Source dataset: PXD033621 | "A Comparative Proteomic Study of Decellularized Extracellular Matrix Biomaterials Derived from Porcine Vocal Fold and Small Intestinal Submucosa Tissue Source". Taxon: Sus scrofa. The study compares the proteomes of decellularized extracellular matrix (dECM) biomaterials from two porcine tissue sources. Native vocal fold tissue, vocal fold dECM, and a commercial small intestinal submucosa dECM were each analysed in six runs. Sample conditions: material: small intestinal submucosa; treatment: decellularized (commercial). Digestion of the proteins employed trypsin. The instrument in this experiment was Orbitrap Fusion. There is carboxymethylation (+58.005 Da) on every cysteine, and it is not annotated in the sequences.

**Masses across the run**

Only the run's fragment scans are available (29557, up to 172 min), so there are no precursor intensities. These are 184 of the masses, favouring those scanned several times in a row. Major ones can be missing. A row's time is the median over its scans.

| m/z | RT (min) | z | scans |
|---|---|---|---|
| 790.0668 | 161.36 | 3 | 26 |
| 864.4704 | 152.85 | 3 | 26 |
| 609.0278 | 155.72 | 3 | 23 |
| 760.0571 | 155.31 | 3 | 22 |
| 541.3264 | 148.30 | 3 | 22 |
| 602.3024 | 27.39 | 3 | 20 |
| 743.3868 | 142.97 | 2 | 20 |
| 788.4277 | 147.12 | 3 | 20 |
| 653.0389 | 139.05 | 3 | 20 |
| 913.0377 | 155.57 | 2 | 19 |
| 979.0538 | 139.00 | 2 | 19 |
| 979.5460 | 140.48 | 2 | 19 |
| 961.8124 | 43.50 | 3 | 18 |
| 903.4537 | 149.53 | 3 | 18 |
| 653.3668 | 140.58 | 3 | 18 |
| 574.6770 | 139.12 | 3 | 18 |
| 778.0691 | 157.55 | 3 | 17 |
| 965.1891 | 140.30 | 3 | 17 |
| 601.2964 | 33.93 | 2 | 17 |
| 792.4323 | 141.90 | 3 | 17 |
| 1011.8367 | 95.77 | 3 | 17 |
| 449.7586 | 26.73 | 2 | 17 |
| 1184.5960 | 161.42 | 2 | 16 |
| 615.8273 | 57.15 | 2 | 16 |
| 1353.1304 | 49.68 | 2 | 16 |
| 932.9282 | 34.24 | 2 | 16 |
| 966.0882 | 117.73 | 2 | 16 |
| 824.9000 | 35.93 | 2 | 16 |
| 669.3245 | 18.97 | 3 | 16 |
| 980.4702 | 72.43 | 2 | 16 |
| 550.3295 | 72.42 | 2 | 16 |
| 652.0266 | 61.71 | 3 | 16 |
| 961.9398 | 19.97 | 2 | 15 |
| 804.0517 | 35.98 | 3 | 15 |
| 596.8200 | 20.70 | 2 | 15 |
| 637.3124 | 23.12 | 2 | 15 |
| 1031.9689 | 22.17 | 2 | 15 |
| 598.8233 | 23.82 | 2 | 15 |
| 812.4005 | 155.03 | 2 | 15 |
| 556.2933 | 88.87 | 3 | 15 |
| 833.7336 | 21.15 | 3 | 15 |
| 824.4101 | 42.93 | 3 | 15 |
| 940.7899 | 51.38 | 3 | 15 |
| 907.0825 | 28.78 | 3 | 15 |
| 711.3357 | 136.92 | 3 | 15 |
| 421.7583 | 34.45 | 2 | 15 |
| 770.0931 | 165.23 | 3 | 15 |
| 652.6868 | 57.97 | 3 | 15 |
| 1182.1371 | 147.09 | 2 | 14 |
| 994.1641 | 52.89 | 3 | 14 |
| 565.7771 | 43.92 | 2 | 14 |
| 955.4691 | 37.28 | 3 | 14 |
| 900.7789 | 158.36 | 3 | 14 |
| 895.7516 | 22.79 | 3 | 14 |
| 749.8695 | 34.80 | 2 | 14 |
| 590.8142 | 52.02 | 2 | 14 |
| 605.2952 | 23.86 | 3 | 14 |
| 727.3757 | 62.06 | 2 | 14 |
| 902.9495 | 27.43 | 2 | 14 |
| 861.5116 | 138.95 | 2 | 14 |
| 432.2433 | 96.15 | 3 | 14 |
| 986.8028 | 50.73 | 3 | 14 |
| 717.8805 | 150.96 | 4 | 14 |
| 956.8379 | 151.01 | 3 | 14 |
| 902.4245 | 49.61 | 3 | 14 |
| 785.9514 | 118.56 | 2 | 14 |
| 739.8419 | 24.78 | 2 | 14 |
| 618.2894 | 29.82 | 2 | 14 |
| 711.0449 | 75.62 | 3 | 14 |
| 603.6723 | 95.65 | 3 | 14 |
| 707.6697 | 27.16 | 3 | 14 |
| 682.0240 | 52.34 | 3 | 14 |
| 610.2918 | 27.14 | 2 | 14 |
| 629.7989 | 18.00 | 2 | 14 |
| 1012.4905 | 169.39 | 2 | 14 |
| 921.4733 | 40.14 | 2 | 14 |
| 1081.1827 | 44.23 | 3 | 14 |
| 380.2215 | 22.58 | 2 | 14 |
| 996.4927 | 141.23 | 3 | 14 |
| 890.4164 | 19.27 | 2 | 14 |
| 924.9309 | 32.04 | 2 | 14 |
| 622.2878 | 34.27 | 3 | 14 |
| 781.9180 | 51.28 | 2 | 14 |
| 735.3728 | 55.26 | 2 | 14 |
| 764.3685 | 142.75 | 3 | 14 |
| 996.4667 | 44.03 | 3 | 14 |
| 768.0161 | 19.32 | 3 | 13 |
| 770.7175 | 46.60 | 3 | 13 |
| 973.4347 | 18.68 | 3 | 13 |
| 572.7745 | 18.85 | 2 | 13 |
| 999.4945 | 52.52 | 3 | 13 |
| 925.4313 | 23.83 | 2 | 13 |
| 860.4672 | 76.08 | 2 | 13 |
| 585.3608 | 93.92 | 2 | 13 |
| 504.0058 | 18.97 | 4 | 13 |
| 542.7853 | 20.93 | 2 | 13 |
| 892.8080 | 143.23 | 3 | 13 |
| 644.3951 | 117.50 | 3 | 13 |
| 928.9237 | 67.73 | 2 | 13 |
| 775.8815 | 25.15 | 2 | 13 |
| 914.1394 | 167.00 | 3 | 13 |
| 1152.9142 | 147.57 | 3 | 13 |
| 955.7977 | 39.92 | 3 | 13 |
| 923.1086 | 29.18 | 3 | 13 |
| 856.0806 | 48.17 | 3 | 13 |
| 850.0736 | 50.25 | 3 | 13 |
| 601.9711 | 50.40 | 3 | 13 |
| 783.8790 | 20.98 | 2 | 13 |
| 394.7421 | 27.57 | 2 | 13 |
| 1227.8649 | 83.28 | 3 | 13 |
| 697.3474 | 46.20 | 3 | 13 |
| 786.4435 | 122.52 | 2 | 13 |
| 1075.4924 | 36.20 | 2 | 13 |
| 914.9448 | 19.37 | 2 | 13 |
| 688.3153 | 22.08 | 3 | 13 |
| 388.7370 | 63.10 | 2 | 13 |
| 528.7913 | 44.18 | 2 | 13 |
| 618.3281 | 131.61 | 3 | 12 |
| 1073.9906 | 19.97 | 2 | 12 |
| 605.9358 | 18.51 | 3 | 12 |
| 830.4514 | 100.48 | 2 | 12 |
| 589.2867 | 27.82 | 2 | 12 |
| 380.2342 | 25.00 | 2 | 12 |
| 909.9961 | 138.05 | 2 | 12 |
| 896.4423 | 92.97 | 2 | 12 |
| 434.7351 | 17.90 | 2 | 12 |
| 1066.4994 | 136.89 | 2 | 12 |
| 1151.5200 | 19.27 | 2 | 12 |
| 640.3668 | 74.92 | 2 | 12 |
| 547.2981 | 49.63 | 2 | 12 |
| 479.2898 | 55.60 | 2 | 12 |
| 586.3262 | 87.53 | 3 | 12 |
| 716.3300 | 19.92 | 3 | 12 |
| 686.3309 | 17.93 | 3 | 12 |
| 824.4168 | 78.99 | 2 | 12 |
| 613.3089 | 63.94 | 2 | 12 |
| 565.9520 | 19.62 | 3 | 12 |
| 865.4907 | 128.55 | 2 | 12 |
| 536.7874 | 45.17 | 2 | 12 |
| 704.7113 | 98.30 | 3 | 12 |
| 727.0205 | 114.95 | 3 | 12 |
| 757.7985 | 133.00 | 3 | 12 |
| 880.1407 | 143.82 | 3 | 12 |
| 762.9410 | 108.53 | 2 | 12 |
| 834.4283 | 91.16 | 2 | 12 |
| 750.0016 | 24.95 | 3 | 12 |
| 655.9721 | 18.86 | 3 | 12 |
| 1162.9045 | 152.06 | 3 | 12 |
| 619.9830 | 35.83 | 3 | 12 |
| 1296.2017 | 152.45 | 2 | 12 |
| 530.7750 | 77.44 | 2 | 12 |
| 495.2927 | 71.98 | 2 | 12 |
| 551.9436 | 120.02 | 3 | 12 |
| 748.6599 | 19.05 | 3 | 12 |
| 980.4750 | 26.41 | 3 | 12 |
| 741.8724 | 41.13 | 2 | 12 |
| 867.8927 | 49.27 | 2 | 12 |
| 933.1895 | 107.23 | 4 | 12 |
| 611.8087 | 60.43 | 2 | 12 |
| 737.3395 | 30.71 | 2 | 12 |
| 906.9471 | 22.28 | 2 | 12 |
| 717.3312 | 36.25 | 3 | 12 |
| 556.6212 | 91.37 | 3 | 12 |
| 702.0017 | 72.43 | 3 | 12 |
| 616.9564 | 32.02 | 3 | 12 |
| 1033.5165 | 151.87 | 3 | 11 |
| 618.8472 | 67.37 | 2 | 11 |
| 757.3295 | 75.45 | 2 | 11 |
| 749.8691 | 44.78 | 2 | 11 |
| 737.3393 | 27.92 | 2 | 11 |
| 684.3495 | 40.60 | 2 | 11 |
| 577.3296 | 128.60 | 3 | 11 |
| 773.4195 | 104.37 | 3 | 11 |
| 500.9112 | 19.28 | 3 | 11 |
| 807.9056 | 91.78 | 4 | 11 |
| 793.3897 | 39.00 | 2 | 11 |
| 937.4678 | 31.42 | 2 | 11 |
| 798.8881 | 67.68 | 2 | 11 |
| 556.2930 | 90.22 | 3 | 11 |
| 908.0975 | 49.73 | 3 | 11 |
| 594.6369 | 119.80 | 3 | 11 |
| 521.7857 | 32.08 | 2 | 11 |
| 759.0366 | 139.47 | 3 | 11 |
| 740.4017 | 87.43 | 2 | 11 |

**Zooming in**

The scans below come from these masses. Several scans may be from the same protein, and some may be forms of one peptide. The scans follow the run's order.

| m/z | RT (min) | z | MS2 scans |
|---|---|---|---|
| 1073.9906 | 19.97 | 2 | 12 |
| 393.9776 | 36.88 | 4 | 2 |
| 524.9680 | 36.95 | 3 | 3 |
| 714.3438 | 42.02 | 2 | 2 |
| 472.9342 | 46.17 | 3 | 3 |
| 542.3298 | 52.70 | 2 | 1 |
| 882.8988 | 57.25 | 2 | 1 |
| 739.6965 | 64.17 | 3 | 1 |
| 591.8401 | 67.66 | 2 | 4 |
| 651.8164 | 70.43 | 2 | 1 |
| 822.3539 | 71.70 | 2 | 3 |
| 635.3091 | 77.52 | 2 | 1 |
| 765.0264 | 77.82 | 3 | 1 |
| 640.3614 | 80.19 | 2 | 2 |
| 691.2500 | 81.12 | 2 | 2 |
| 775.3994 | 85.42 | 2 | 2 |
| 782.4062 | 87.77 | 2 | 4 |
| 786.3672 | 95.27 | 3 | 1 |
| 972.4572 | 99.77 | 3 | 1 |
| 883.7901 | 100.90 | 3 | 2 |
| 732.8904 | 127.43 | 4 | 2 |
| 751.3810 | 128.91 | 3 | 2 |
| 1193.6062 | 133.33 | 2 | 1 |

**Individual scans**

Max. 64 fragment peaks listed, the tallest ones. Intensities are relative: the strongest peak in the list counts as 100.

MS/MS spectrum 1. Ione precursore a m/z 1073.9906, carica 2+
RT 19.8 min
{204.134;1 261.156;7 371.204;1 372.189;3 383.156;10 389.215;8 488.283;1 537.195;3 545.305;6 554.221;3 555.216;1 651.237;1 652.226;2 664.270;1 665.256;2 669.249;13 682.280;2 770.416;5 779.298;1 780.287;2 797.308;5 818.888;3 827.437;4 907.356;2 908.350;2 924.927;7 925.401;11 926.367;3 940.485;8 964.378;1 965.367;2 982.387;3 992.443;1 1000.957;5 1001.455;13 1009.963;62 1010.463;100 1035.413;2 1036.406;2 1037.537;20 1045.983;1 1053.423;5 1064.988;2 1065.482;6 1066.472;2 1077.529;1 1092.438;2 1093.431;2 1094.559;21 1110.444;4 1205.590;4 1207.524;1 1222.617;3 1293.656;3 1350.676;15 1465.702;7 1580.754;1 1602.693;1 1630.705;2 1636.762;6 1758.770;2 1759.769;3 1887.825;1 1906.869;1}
Fragment ions: none made
Shortlist: unassigned

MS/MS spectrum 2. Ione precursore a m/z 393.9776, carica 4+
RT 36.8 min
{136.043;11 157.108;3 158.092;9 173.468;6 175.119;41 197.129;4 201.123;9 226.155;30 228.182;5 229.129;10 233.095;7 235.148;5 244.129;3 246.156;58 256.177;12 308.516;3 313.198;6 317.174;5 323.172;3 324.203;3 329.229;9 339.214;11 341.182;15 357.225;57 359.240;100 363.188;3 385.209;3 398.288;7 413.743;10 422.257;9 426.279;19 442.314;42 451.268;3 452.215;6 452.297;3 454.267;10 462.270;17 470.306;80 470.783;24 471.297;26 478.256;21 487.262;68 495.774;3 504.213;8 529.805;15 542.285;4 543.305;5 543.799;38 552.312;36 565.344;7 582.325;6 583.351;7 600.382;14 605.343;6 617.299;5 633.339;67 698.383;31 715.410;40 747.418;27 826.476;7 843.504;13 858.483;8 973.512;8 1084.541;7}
Fragment ions:
175.119 y1 +R
246.156 y2 +A
359.240 y3 +L
600.382 y5 +IQ
715.410 y6 +D
843.504 y7 +K
422.257 y7²⁺
470.783 y8²⁺ +P
256.177 b2 +RV
357.225 b3 +T
470.306 b4 +I
633.339 b5 +M[Dioxidation]
317.174 b5²⁺
858.483 b7 +PK
973.512 b8 +D
487.262 b8²⁺
543.799 b9²⁺ +I
157.108 y1-H2O
158.092 y1-NH3
229.129 y2-NH3
583.351 y5-NH3
698.383 y6-NH3
826.476 y7-NH3
413.743 y7-NH3²⁺
462.270 y8-NH3²⁺
339.214 b3-H2O
452.297 b4-H2O
478.256 b8-H2O²⁺
228.182 a2
329.229 a3
442.314 a4
605.343 a5
201.123 int(VT)
226.155 int(PK)
244.129 int(KD)
341.182 int(PKD)
454.267 int(PKDI)
504.213 int(M[Dioxidation]PKD)
582.325 int(PKDIQ)
Shortlist:
1. RVTIM[Dioxidation]PKDIQLAR	90%

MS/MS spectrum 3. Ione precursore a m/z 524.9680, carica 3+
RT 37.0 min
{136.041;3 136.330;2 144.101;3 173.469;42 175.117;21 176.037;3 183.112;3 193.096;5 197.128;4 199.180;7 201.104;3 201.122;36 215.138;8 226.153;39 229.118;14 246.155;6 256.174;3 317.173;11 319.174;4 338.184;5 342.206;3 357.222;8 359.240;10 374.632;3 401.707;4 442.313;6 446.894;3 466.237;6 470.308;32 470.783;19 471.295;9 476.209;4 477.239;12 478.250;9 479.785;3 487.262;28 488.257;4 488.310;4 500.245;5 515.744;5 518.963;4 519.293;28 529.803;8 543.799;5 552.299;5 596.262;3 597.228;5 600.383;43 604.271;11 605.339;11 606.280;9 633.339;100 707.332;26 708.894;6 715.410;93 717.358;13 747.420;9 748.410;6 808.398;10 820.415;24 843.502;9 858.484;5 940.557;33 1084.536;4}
Same neutral mass as scan 2, in a different charge state and at about the same time. Recurring here: scan 2's b9²⁺, y1, y2, y3, y5, y6, y7 and y8²⁺.
Fragment ions:
175.117 y1 +R
246.155 y2 +A
359.240 y3 +L
600.383 y5 +IQ
715.410 y6 +D
843.502 y7 +K
940.557 y8 +P
470.783 y8²⁺
552.299 y9²⁺ +M[Dioxidation]
708.894 y12²⁺ +VTI
256.174 b2 +RV
357.222 b3 +T
470.308 b4 +I
633.339 b5 +M[Dioxidation]
317.173 b5²⁺
858.484 b7 +PK
487.262 b8²⁺ +D
543.799 b9²⁺ +I
478.250 b8-H2O²⁺
442.313 a4
605.339 a5
518.963 parent-H2O³⁺
519.293 parent-NH3³⁺
183.112 int(VT-H2O)
197.128 int(TI-H2O)
201.122 int(VT)
215.138 int(TI)
226.153 int(PK)
229.118 int(DI)
477.239 int(VTIM[Dioxidation])
Shortlist:
1. RVTIM[Dioxidation]PKDIQLAR	90%

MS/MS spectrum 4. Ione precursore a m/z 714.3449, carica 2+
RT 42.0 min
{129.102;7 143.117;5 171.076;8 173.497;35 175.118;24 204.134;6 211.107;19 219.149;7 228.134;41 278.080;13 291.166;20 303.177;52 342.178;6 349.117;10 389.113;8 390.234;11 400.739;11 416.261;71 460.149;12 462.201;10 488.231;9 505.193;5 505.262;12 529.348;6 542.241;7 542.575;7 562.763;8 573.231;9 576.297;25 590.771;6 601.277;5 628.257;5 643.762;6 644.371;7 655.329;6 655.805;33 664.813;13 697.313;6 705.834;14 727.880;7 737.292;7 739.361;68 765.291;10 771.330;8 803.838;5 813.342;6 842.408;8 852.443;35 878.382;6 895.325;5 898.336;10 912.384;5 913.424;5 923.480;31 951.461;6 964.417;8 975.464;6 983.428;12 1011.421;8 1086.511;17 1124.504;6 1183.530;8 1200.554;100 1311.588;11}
Fragment ions:
204.134 y2 +GK
291.166 y3 +S
390.234 y4 +V
505.262 y5 +D
576.297 y6 +A
739.361 y7 +Y
852.443 y8 +L
923.480 y9 +A
1086.511 y10 +M[Dioxidation]
1200.554 y11 +N
664.813 y12²⁺ +Q
228.134 b2 +VQ
342.178 b3 +N
129.102 y1-H2O
488.231 y5-NH3
1183.530 y11-NH3
1311.588 y12-NH3
655.805 y12-H2O²⁺
211.107 b2-NH3
705.834 parent-NH3²⁺
278.080 int(NM[Dioxidation])
349.117 int(NM[Dioxidation]A)
462.201 int(NM[Dioxidation]AL)
Shortlist:
1. VQNM[Dioxidation]ALYADVSGK	90%

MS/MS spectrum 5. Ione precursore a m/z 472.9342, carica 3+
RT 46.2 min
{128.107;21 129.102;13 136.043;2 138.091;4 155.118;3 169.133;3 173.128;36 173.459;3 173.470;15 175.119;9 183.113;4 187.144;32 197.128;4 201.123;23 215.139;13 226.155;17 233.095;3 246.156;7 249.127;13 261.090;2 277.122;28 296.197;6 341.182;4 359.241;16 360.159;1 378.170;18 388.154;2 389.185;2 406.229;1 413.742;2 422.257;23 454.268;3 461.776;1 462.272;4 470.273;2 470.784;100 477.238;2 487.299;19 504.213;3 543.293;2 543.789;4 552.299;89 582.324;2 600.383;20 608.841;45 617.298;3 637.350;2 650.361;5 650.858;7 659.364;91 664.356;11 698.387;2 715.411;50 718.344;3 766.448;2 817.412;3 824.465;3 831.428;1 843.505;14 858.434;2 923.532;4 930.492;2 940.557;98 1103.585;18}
Compared with scan 2, this peptide measures about 156.10 Da lighter. The peaks in common include scan 2's y1, y2, y3, y5, y6, y7, y7²⁺ and y8²⁺. Shifted by that mass: scan 2's b3 to 201.123 (b2 here), b5 to 477.238 (b4 here), b8 to 817.412 (b7 here).
Fragment ions:
175.119 y1 +R
246.156 y2 +A
359.241 y3 +L
487.299 y4 +Q
600.383 y5 +I
715.411 y6 +D
843.505 y7 +K
422.257 y7²⁺
940.557 y8 +P
470.784 y8²⁺
1103.585 y9 +M[Dioxidation]
552.299 y9²⁺
608.841 y10²⁺ +I
406.229 y10³⁺
659.364 y11²⁺ +T
201.123 b2 +VT
477.238 b4 +IM[Dioxidation]
817.412 b7 +PKD
930.492 b8 +I
470.273 y4-NH3
698.387 y6-NH3
413.742 y7-NH3²⁺
923.532 y8-NH3
461.776 y8-H2O²⁺
462.272 y8-NH3²⁺
543.293 y9-H2O²⁺
543.789 y9-NH3²⁺
650.361 y11-H2O²⁺
183.113 b2-H2O
296.197 b3-H2O
173.128 a2
187.144 int(TI-CO)
197.128 int(TI-H2O)
215.139 int(TI)
226.155 int(PK)
233.095 int(M[Dioxidation]P-CO)
249.127 int(IM[Dioxidation]-CO)
261.090 int(M[Dioxidation]P)
277.122 int(IM[Dioxidation])
341.182 int(PKD)
360.159 int(TIM[Dioxidation]-H2O)
378.170 int(TIM[Dioxidation])
389.185 int(M[Dioxidation]PK)
454.268 int(PKDI)
504.213 int(M[Dioxidation]PKD)
582.324 int(PKDIQ)
650.858 y11-H2O²⁺+i
Shortlist:
1. VTIM[Dioxidation]PKDIQLAR	60%
2. VTIM[Dioxidation]PKDLQLAR	30%

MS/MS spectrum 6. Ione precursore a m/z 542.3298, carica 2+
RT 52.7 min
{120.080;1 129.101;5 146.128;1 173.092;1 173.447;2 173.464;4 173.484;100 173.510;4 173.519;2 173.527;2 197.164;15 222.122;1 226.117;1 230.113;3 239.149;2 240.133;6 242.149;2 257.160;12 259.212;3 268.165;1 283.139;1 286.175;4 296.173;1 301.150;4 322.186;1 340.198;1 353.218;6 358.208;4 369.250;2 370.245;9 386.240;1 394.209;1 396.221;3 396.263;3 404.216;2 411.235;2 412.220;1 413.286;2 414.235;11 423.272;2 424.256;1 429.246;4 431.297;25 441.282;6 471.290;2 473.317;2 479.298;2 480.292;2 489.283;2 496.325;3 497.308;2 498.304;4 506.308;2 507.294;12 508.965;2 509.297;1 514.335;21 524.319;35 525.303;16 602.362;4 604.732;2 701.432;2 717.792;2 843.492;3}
Fragment ions: none made
Shortlist: none found

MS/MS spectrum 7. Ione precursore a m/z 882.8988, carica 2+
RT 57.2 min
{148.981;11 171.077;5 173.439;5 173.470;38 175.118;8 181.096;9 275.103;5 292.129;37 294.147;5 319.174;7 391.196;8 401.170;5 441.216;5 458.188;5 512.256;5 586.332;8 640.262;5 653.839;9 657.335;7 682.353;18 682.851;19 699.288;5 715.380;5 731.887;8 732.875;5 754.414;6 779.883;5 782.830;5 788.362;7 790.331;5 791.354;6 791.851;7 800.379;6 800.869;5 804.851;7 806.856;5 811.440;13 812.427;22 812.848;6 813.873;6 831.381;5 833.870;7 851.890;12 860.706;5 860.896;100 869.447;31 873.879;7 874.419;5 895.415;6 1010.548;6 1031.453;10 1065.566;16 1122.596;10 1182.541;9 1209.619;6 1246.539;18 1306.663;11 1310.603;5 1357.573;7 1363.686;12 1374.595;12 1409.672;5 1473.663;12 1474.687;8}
Fragment ions:
294.147 y2 +M[Oxidation]K
441.216 y3 +F
512.256 y4 +A
788.362 y6 +FE
1031.453 y8 +EN
1246.539 y10 +SQ
1374.595 y11 +Q
1473.663 y12 +V
292.129 b2 +YQ
391.196 b3 +V
1182.541 y10-CH4SO
1310.603 y11-CH4SO
1357.573 y11-NH3
1409.672 y12-CH4SO
275.103 b2-NH3
Shortlist:
1. YQVQSQENFEAFM[Oxidation]K	99%

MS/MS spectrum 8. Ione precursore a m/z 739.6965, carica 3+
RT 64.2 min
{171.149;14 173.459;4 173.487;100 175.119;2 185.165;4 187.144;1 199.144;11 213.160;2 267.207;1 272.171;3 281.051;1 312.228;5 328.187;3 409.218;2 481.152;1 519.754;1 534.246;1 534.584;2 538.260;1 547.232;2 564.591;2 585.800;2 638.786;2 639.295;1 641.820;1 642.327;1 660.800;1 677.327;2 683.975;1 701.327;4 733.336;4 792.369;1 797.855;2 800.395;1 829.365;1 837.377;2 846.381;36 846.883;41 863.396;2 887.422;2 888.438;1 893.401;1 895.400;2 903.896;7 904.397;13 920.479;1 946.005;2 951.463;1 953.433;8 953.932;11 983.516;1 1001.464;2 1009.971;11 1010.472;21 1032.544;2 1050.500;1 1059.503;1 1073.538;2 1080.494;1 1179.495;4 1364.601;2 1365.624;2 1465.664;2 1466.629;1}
Fragment ions:
175.119 y1 +R
409.218 y3 +AY
538.260 y4 +E
701.327 y5 +Y
800.395 y6 +V
887.422 y7 +S
1179.495 y9 +EM[Dioxidation]
1364.601 y11 +GK
1465.664 y12 +T
733.336 y12²⁺
797.855 y13²⁺ +E
846.381 y14²⁺ +P
903.896 y15²⁺ +D
953.433 y16²⁺ +V
1009.971 y17²⁺ +I
1059.503 y18²⁺ +V
199.144 b2 +VV
312.228 b3 +I
837.377 y14-H2O²⁺
1001.464 y17-NH3²⁺
1050.500 y18-H2O²⁺
171.149 a2
328.187 int(IVD)
846.883 y14²⁺+i
904.397 y15²⁺+i
953.932 y16²⁺+i
1010.472 y17²⁺+i
Shortlist:
1. VVIVDPETGKEM[Dioxidation]SVYEAYR	90%

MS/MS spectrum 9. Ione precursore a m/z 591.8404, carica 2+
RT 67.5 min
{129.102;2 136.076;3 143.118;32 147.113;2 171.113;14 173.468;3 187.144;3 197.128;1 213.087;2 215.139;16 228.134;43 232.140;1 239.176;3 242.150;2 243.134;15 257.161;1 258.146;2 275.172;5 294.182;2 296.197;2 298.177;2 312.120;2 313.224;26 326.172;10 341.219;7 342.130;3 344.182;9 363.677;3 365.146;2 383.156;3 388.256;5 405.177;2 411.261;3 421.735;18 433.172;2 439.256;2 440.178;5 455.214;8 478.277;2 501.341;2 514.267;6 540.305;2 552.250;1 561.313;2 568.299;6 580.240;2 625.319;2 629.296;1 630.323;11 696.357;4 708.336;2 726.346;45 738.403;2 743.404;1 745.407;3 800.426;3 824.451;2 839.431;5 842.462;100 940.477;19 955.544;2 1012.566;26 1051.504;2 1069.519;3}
Fragment ions:
147.113 y1 +K
275.172 y2 +Q
388.256 y3 +I
501.341 y4 +L
745.407 y6 +DE
842.462 y7 +P
421.735 y7²⁺
955.544 y8 +L
478.277 y8²⁺
1012.566 y9 +G
171.113 b2 +AV
228.134 b3 +G
341.219 b4 +L
129.102 y1-H2O
257.161 y2-H2O
258.146 y2-NH3
824.451 y7-H2O
143.118 a2
313.224 a4
213.087 int(PD)
215.139 int(EL-CO)
242.150 int(IQ)
243.134 int(EL)
326.172 int(LPD)
342.130 int(PDE)
455.214 int(LPDE)
568.299 int(PDELI)
696.357 int(PDELIQ)
Shortlist:
1. AVGLPDELIQK	99%

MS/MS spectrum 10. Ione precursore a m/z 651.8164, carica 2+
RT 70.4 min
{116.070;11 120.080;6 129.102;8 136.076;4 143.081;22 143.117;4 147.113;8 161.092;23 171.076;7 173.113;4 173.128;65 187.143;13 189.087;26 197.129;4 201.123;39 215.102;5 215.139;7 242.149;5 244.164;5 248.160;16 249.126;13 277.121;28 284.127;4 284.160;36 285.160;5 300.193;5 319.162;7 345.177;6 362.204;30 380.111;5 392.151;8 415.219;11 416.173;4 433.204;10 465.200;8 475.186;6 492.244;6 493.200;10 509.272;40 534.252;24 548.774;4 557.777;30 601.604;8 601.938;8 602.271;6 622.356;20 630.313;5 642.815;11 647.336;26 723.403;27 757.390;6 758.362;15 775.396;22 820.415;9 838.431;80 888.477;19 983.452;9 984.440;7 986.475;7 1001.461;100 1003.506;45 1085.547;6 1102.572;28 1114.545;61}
Fragment ions:
147.113 y1 +K
248.160 y2 +T
362.204 y3 +N
509.272 y4 +F
622.356 y5 +L
723.403 y6 +T
838.431 y7 +D
1001.461 y8 +M[Dioxidation]
1114.545 y9 +L
557.777 y9²⁺
189.087 b2 +ST
465.200 b4 +LM[Dioxidation]
129.102 y1-H2O
345.177 y3-NH3
492.244 y4-NH3
820.415 y7-H2O
983.452 y8-H2O
984.440 y8-NH3
548.774 y9-H2O²⁺
171.076 b2-H2O
284.160 b3-H2O
161.092 a2
642.815 parent-H2O²⁺
187.143 int(TL-CO)
197.129 int(TL-H2O)
215.139 int(TL)
249.126 int(LM[Dioxidation]-CO)
277.121 int(LM[Dioxidation])
380.111 int(M[Dioxidation]DT)
392.151 int(LM[Dioxidation]D)
493.200 int(TLM[Dioxidation]D)
120.080 F immonium
Shortlist:
1. STLM[Dioxidation]DTLFNTK	90%

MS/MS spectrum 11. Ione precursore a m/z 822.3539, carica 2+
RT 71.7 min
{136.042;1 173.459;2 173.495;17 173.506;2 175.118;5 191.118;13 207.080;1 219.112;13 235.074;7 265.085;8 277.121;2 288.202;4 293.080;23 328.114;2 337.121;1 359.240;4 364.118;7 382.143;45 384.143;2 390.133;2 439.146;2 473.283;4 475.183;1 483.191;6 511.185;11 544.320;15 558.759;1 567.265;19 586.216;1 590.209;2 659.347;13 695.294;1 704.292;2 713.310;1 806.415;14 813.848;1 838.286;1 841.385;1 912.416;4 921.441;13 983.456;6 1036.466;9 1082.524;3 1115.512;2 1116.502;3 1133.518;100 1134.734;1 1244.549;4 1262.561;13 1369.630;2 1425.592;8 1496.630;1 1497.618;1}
Fragment ions:
175.118 y1 +R
288.202 y2 +L
359.240 y3 +A
473.283 y4 +N
544.320 y5 +A
659.347 y6 +D
806.415 y7 +F
921.441 y8 +D
1036.466 y9 +D
1133.518 y10 +P
567.265 y10²⁺
1262.561 y11 +E
1425.592 y12 +M[Dioxidation]
1496.630 y13 +A
219.112 b2 +FA
382.143 b3 +M[Dioxidation]
511.185 b4 +E
838.286 b7 +PDD
1115.512 y10-H2O
1116.502 y10-NH3
1244.549 y11-H2O
704.292 y12-H2O²⁺
191.118 a2
483.191 a4
207.080 int(AM[Dioxidation]-CO)
235.074 int(AM[Dioxidation])
265.085 int(M[Dioxidation]E-CO)
293.080 int(M[Dioxidation]E)
328.114 int(PDD)
364.118 int(AM[Dioxidation]E)
390.133 int(M[Dioxidation]EP)
475.183 int(PDDF)
590.209 int(PDDFD)
Shortlist:
1. FAM[Dioxidation]EPDDFDANALR	90%

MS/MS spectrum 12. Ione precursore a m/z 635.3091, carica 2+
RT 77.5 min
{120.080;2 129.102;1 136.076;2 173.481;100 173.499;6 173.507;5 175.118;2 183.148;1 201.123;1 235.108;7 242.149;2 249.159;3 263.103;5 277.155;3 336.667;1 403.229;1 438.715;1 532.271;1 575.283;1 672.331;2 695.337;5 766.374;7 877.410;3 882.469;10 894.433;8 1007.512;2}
Fragment ions:
175.118 y1 +R
403.229 y3 +EV
532.271 y4 +E
695.337 y5 +Y
766.374 y6 +A
894.433 y7 +Q
1007.512 y8 +I
263.103 b2 +DF
575.283 b5 +IQA
877.410 y7-NH3
438.715 y7-H2O²⁺
235.108 a2
120.080 F immonium
136.076 Y immonium
Shortlist:
1. DFIQAYEEVR	99%

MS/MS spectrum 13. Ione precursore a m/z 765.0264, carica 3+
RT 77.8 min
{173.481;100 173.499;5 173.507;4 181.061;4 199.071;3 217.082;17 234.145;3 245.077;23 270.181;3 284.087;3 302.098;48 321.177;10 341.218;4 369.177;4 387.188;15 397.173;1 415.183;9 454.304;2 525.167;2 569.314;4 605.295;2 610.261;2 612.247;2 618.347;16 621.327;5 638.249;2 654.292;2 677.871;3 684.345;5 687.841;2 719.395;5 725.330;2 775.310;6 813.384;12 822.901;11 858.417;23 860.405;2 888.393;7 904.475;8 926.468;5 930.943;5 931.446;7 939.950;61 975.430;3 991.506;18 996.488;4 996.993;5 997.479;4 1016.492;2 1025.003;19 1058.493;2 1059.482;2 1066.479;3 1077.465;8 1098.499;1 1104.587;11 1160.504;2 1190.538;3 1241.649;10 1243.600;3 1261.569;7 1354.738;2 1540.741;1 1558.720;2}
Fragment ions:
234.145 y2 +SK
321.177 y3 +S
618.347 y6 +PSI
719.395 y7 +T
904.475 y9 +GQ
991.506 y10 +S
1104.587 y11 +L
1241.649 y12 +H
621.327 y12²⁺
1354.738 y13 +L
677.871 y13²⁺
822.901 y15²⁺ +CE
858.417 y16²⁺ +A
939.950 y17²⁺ +Y
996.488 y18²⁺ +I
1025.003 y19²⁺ +G
245.077 b2 +DE
302.098 b3 +G
415.183 b4 +I
930.943 y17-H2O²⁺
1016.492 y19-NH3²⁺
284.087 b3-H2O
397.173 b4-H2O
217.082 a2
387.188 a4
525.167 int(YACE)
931.446 y17-H2O²⁺+i
996.993 y18²⁺+i
Shortlist:
1. DEGIYACELHLSGQTPSISSK	99%

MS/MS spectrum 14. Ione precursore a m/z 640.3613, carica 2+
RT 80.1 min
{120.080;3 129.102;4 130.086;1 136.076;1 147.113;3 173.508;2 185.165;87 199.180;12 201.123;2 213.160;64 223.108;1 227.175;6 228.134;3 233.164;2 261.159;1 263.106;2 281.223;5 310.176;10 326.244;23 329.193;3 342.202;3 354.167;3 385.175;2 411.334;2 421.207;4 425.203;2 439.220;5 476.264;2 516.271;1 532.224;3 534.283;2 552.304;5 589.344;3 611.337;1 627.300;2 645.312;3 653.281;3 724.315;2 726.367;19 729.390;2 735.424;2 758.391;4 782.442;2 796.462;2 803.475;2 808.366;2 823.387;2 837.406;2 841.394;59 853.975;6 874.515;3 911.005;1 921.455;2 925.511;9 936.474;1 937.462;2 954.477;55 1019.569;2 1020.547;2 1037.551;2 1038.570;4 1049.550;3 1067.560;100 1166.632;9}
Fragment ions:
147.113 y1 +K
310.176 y2 +Y
439.220 y3 +E
552.304 y4 +L
726.367 y6 +SS
841.394 y7 +D
954.477 y8 +L
1067.560 y9 +L
534.283 y9²⁺
1166.632 y10 +V
213.160 b2 +IV
326.244 b3 +L
129.102 y1-H2O
130.086 y1-NH3
421.207 y3-H2O
823.387 y7-H2O
936.474 y8-H2O
1049.550 y9-H2O
185.165 a2
199.180 int(LL-CO)
201.123 int(SL)
227.175 int(LL)
342.202 int(LLD)
136.076 Y immonium
Shortlist:
1. IVLLDSSLEYK	99%

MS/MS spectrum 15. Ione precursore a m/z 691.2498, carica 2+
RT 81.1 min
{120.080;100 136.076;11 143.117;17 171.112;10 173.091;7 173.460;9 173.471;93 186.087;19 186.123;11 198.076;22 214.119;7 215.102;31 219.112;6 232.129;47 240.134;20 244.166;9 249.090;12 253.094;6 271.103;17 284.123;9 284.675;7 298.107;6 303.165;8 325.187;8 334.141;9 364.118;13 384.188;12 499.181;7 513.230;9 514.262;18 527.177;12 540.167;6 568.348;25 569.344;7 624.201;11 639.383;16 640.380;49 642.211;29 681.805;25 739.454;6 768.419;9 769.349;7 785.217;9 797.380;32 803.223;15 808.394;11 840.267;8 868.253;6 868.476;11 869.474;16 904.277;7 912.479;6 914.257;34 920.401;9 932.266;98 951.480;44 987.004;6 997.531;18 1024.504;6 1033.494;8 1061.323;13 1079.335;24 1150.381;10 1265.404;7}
Fragment ions:
232.129 y2 +NV
303.165 y3 +A
249.090 b2 +M[Oxidation]T
364.118 b3 +D
527.177 b4 +Y
642.211 b5 +D
803.223 b6 +C
932.266 b7 +E
1079.335 b8 +F
1150.381 b9 +A
214.119 y2-H2O
215.102 y2-NH3
624.201 b5-H2O
785.217 b6-H2O
914.257 b7-H2O
1061.323 b8-H2O
904.277 a7
186.087 int(AN)
219.112 int(FA)
120.080 F immonium
136.076 Y immonium
Shortlist:
1. M[Oxidation]TDYDCEFANV	99%

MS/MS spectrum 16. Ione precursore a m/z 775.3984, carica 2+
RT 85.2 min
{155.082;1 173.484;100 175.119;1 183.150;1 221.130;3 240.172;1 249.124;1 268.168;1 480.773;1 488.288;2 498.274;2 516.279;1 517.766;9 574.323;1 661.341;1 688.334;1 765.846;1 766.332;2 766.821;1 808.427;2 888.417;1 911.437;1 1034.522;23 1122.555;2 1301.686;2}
Fragment ions:
574.323 y6
808.427 y8 +FS
1034.522 y10 +PE
517.766 y10²⁺
1301.686 y13 +GPI
249.124 b2 +TF
516.279 b5 +GPI
498.274 b5-H2O
221.130 a2
488.288 a5
268.168 int(GPI)
Shortlist:
1. TFGPIPEFSGAVAEK	90%

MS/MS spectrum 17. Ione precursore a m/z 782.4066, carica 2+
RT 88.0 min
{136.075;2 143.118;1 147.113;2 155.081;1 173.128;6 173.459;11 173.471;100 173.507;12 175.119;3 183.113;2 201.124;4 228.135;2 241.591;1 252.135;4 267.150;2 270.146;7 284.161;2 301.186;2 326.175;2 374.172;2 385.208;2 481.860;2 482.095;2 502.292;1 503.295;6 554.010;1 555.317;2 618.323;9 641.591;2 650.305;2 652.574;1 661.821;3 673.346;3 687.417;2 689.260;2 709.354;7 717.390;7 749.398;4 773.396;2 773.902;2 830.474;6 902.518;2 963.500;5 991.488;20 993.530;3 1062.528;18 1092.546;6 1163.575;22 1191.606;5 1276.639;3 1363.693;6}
Fragment ions:
175.119 y1 +R
503.295 y4 +QSL
618.323 y5 +D
717.390 y6 +V
830.474 y7 +L
991.488 y8 +C
1062.528 y9 +A
1163.575 y10 +T
1363.693 y12 +SL
201.124 b2 +VT
502.292 b5 +SLT
673.346 y12-H2O²⁺
183.113 b2-H2O
270.146 b3-H2O
555.317 b6-H2O
173.128 a2
773.396 parent-H2O²⁺
773.902 parent-NH3²⁺
374.172 int(CLV)
Shortlist:
1. VTSLTACLVDQSLR	99%

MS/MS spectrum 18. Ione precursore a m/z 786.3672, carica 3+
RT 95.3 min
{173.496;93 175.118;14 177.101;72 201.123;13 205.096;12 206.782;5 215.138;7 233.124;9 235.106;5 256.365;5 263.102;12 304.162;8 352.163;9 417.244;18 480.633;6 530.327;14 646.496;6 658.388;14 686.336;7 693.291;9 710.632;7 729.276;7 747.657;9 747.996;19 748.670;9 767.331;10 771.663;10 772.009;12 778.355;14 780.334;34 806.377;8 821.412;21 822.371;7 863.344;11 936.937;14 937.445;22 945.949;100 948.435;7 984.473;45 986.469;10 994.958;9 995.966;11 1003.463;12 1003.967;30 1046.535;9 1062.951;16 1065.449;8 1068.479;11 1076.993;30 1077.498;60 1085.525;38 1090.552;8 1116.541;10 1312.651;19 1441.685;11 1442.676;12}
Fragment ions:
175.118 y1 +R
304.162 y2 +E
417.244 y3 +L
530.327 y4 +L
658.388 y5 +Q
821.412 y6 +M[Dioxidation]
984.473 y7 +Y
1085.525 y8 +T
1312.651 y10 +NL
1441.685 y11 +E
945.949 y15²⁺
1003.463 y16²⁺ +D
1076.993 y17²⁺ +F
205.096 b2 +GF
352.163 b3 +F
936.937 y15-H2O²⁺
937.445 y15-NH3²⁺
994.958 y16-NH3²⁺
1068.479 y17-NH3²⁺
177.101 a2
215.138 int(LT)
235.106 int(FD-CO)
263.102 int(FD)
693.291 int(PNTHEN)
1077.498 y17²⁺+i
Shortlist:
1. GFFDPNTHENLTYM[Dioxidation]QLLER	90%

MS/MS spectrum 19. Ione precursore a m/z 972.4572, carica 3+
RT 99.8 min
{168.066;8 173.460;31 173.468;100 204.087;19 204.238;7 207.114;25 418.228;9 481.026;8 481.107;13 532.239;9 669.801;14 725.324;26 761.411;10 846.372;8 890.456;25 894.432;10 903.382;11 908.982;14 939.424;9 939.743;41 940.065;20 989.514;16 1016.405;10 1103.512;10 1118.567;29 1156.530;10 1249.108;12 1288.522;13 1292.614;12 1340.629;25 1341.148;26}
Fragment ions:
418.228 y4
761.411 y7 +ETI
890.456 y8 +E
989.514 y9 +V
1118.567 y10 +E
1249.108 y21²⁺
1292.614 y22²⁺ +S
1341.148 y23²⁺ +P
894.432 y23³⁺
846.372 b7
1340.629 b23-H2O²⁺
207.114 a2
Shortlist:
1. SFPSYYTSHVQ[Deamidated]EEQIEVEETIEAAK	35%
2. SFPSYYTSHVQEEQ[Deamidated]IEVEETIEAAK	35%
3. SFPSYYTSHVQEEQIEVEETIEAAK picked at isotope +1	15%

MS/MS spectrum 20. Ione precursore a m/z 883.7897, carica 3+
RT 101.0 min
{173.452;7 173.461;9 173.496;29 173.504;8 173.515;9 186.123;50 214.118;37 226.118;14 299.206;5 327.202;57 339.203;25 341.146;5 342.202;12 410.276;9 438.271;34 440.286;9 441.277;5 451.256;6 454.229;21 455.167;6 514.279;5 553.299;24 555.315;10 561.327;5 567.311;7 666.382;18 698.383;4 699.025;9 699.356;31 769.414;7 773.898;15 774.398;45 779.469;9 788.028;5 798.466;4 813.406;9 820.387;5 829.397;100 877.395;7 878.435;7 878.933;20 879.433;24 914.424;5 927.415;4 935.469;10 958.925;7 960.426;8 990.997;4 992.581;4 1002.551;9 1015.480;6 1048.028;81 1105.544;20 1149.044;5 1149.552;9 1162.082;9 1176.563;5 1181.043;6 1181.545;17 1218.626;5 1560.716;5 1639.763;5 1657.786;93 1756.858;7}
Fragment ions:
561.327 y5
698.383 y6 +H
769.414 y7 +A
1560.716 y16
1657.786 y17 +P
829.397 y17²⁺
1756.858 y18 +V
878.933 y18²⁺
935.469 y19²⁺ +L
1048.028 y21²⁺ +PQ
1105.544 y22²⁺ +D
1162.082 y23²⁺ +L
1218.626 y24²⁺ +L
214.118 b2 +NV
327.202 b3 +L
440.286 b4 +L
555.315 b5 +D
992.581 b9
1639.763 y17-H2O
820.387 y17-H2O²⁺
990.997 y20-NH3²⁺
186.123 a2
299.206 a3
226.118 int(PQ)
339.203 int(PQL)
341.146 int(DPQ)
342.202 int(LLD)
438.271 int(PQLV)
454.229 int(LDPQ)
879.433 y18²⁺+i
Shortlist:
1. NVLLDPQLVPGGGASEM[Dioxidation]AVAHALTEK	40%

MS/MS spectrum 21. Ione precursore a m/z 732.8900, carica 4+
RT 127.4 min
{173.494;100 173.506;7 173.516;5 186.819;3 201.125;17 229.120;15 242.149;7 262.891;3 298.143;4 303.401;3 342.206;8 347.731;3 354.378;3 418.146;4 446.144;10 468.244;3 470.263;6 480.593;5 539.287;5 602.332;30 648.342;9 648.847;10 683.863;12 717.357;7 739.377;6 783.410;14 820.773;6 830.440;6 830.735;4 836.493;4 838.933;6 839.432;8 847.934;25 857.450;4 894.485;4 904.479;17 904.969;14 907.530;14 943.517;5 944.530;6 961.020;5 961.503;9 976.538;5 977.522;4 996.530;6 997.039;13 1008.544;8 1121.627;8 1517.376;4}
Fragment ions:
602.332 y6
717.357 y7 +D
830.440 y8 +I
943.517 y9 +I
648.342 y13²⁺
683.863 y14²⁺ +A
783.410 y16²⁺ +AQ
847.934 y17²⁺ +E
904.479 y18²⁺ +L
961.020 y19²⁺ +L
996.530 y20²⁺ +A
229.120 b2 +DL
342.206 b3 +L
470.263 b4 +Q
1008.544 b10
1121.627 b11 +L
739.377 y15-NH3²⁺
838.933 y17-H2O²⁺
201.125 a2
298.143 int(PEA)
539.287 int(PEAAVA)
648.847 y13²⁺+i
839.432 y17-H2O²⁺+i
997.039 y20²⁺+i
Shortlist:
1. DLLQPEAAVALLEAQAGTGHIIDPATSAR	99%

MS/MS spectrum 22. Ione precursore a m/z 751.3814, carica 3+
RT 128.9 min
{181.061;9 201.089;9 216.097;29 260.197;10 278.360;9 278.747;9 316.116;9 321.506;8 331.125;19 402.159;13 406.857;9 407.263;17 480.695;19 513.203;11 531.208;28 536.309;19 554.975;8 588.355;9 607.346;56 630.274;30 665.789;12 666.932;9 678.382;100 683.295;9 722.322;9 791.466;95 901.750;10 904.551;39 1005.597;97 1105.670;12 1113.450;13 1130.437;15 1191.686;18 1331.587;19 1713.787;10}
Fragment ions:
260.197 y2 +LK
407.263 y3 +F
536.309 y4 +E
607.346 y5 +A
678.382 y6 +A
791.466 y7 +L
904.551 y8 +L
1005.597 y9 +T
216.097 b2 +SQ
331.125 b3 +D
402.159 b4 +A
531.208 b5 +E
630.274 b6 +V
201.089 int(AE)
316.116 int(DAE)
Shortlist:
1. SQDAEVGDGTTSVTLLAAEFLK	99%

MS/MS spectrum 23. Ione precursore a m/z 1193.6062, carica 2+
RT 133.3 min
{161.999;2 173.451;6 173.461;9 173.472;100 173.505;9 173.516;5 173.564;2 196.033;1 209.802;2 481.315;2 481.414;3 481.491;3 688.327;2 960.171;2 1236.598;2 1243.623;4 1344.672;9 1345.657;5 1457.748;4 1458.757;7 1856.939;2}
Fragment ions:
1243.623 y11
1344.672 y12 +T
1457.748 y13 +I
1856.939 y17
1458.757 y13+i
Shortlist:
1. SVTELNGDIITSTM[Dioxidation]TLGDIVFK	35%

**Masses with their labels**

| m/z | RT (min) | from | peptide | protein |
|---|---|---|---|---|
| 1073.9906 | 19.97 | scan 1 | no label | - |
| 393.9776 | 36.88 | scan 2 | RVTIM[Dioxidation]PKDIQLAR | H3-3A |
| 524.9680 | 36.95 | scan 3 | RVTIM[Dioxidation]PKDIQLAR | H3-3A |
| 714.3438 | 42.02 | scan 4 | VQNM[Dioxidation]ALYADVSGK | SSR4 |
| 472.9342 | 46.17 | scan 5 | VTIM[Dioxidation]PKDIQLAR (I or L uncertain) | H3-3A |
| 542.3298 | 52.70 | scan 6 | no label | - |
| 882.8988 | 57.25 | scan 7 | YQVQSQENFEAFM[Oxidation]K | FABP1 |
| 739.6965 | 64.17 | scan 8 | VVIVDPETGKEM[Dioxidation]SVYEAYR | Plectin (A0A480MMV1) |
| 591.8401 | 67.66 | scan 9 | AVGLPDELIQK | FABP1 |
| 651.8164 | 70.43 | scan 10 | STLM[Dioxidation]DTLFNTK | SEPTIN11 |
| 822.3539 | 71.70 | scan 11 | FAM[Dioxidation]EPDDFDANALR | Protein disulfide-isomerase (A0A8D0U721) |
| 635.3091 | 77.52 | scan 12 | DFIQAYEEVR | a variant or close relative of Plectin (A0A480MMV1) |
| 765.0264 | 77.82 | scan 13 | DEGIYACELHLSGQTPSISSK | THY1 |
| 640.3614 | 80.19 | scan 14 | IVLLDSSLEYK | CCT3 |
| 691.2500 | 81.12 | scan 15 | M[Oxidation]TDYDCEFANV | DPT |
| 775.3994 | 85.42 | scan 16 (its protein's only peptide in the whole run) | TFGPIPEFSGAVAEK | CRYL1 (rests on one peptide) |
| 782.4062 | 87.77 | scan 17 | VTSLTACLVDQSLR | THY1 |
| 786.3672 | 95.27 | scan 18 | GFFDPNTHENLTYM[Dioxidation]QLLER | Plectin (A0A480MMV1) |
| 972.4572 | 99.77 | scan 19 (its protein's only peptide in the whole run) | SFPSYYTSHVQ[Deamidated]EEQIEVEETIEAAK (modification uncertain) | NEFL (rests on one peptide) |
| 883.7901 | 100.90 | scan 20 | NVLLDPQLVPGGGASEM[Dioxidation]AVAHALTEK (only a guess) | CCT3, if the peptide is right |
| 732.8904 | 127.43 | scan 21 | DLLQPEAAVALLEAQAGTGHIIDPATSAR | Plectin (A0A480MMV1) |
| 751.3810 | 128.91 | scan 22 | SQDAEVGDGTTSVTLLAAEFLK | CCT7 |
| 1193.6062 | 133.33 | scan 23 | SVTELNGDIITSTM[Dioxidation]TLGDIVFK (only a guess) | FABP1, if the peptide is right |

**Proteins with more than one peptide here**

- Scans 2, 3 and 5: 2 peptides of Histone H3.3 (H3-3A, Q71LE2). These scans cover residues 117-129 of its 136 residues.
- Scans 7 and 9: 2 peptides of Fatty acid-binding protein, liver (FABP1, P49924). These scans cover residues 7-31 of its 127 residues. Scan 23 may belong here too.
- Scans 8, 12, 18 and 21: 4 peptides of Plectin (A0A480MMV1) or of its close relatives.
- Scans 13 and 17: 2 peptides of Thy-1 membrane glycoprotein (THY1, A0A287B2P9). These scans cover residues 22-35 and 98-118 of its 280 residues.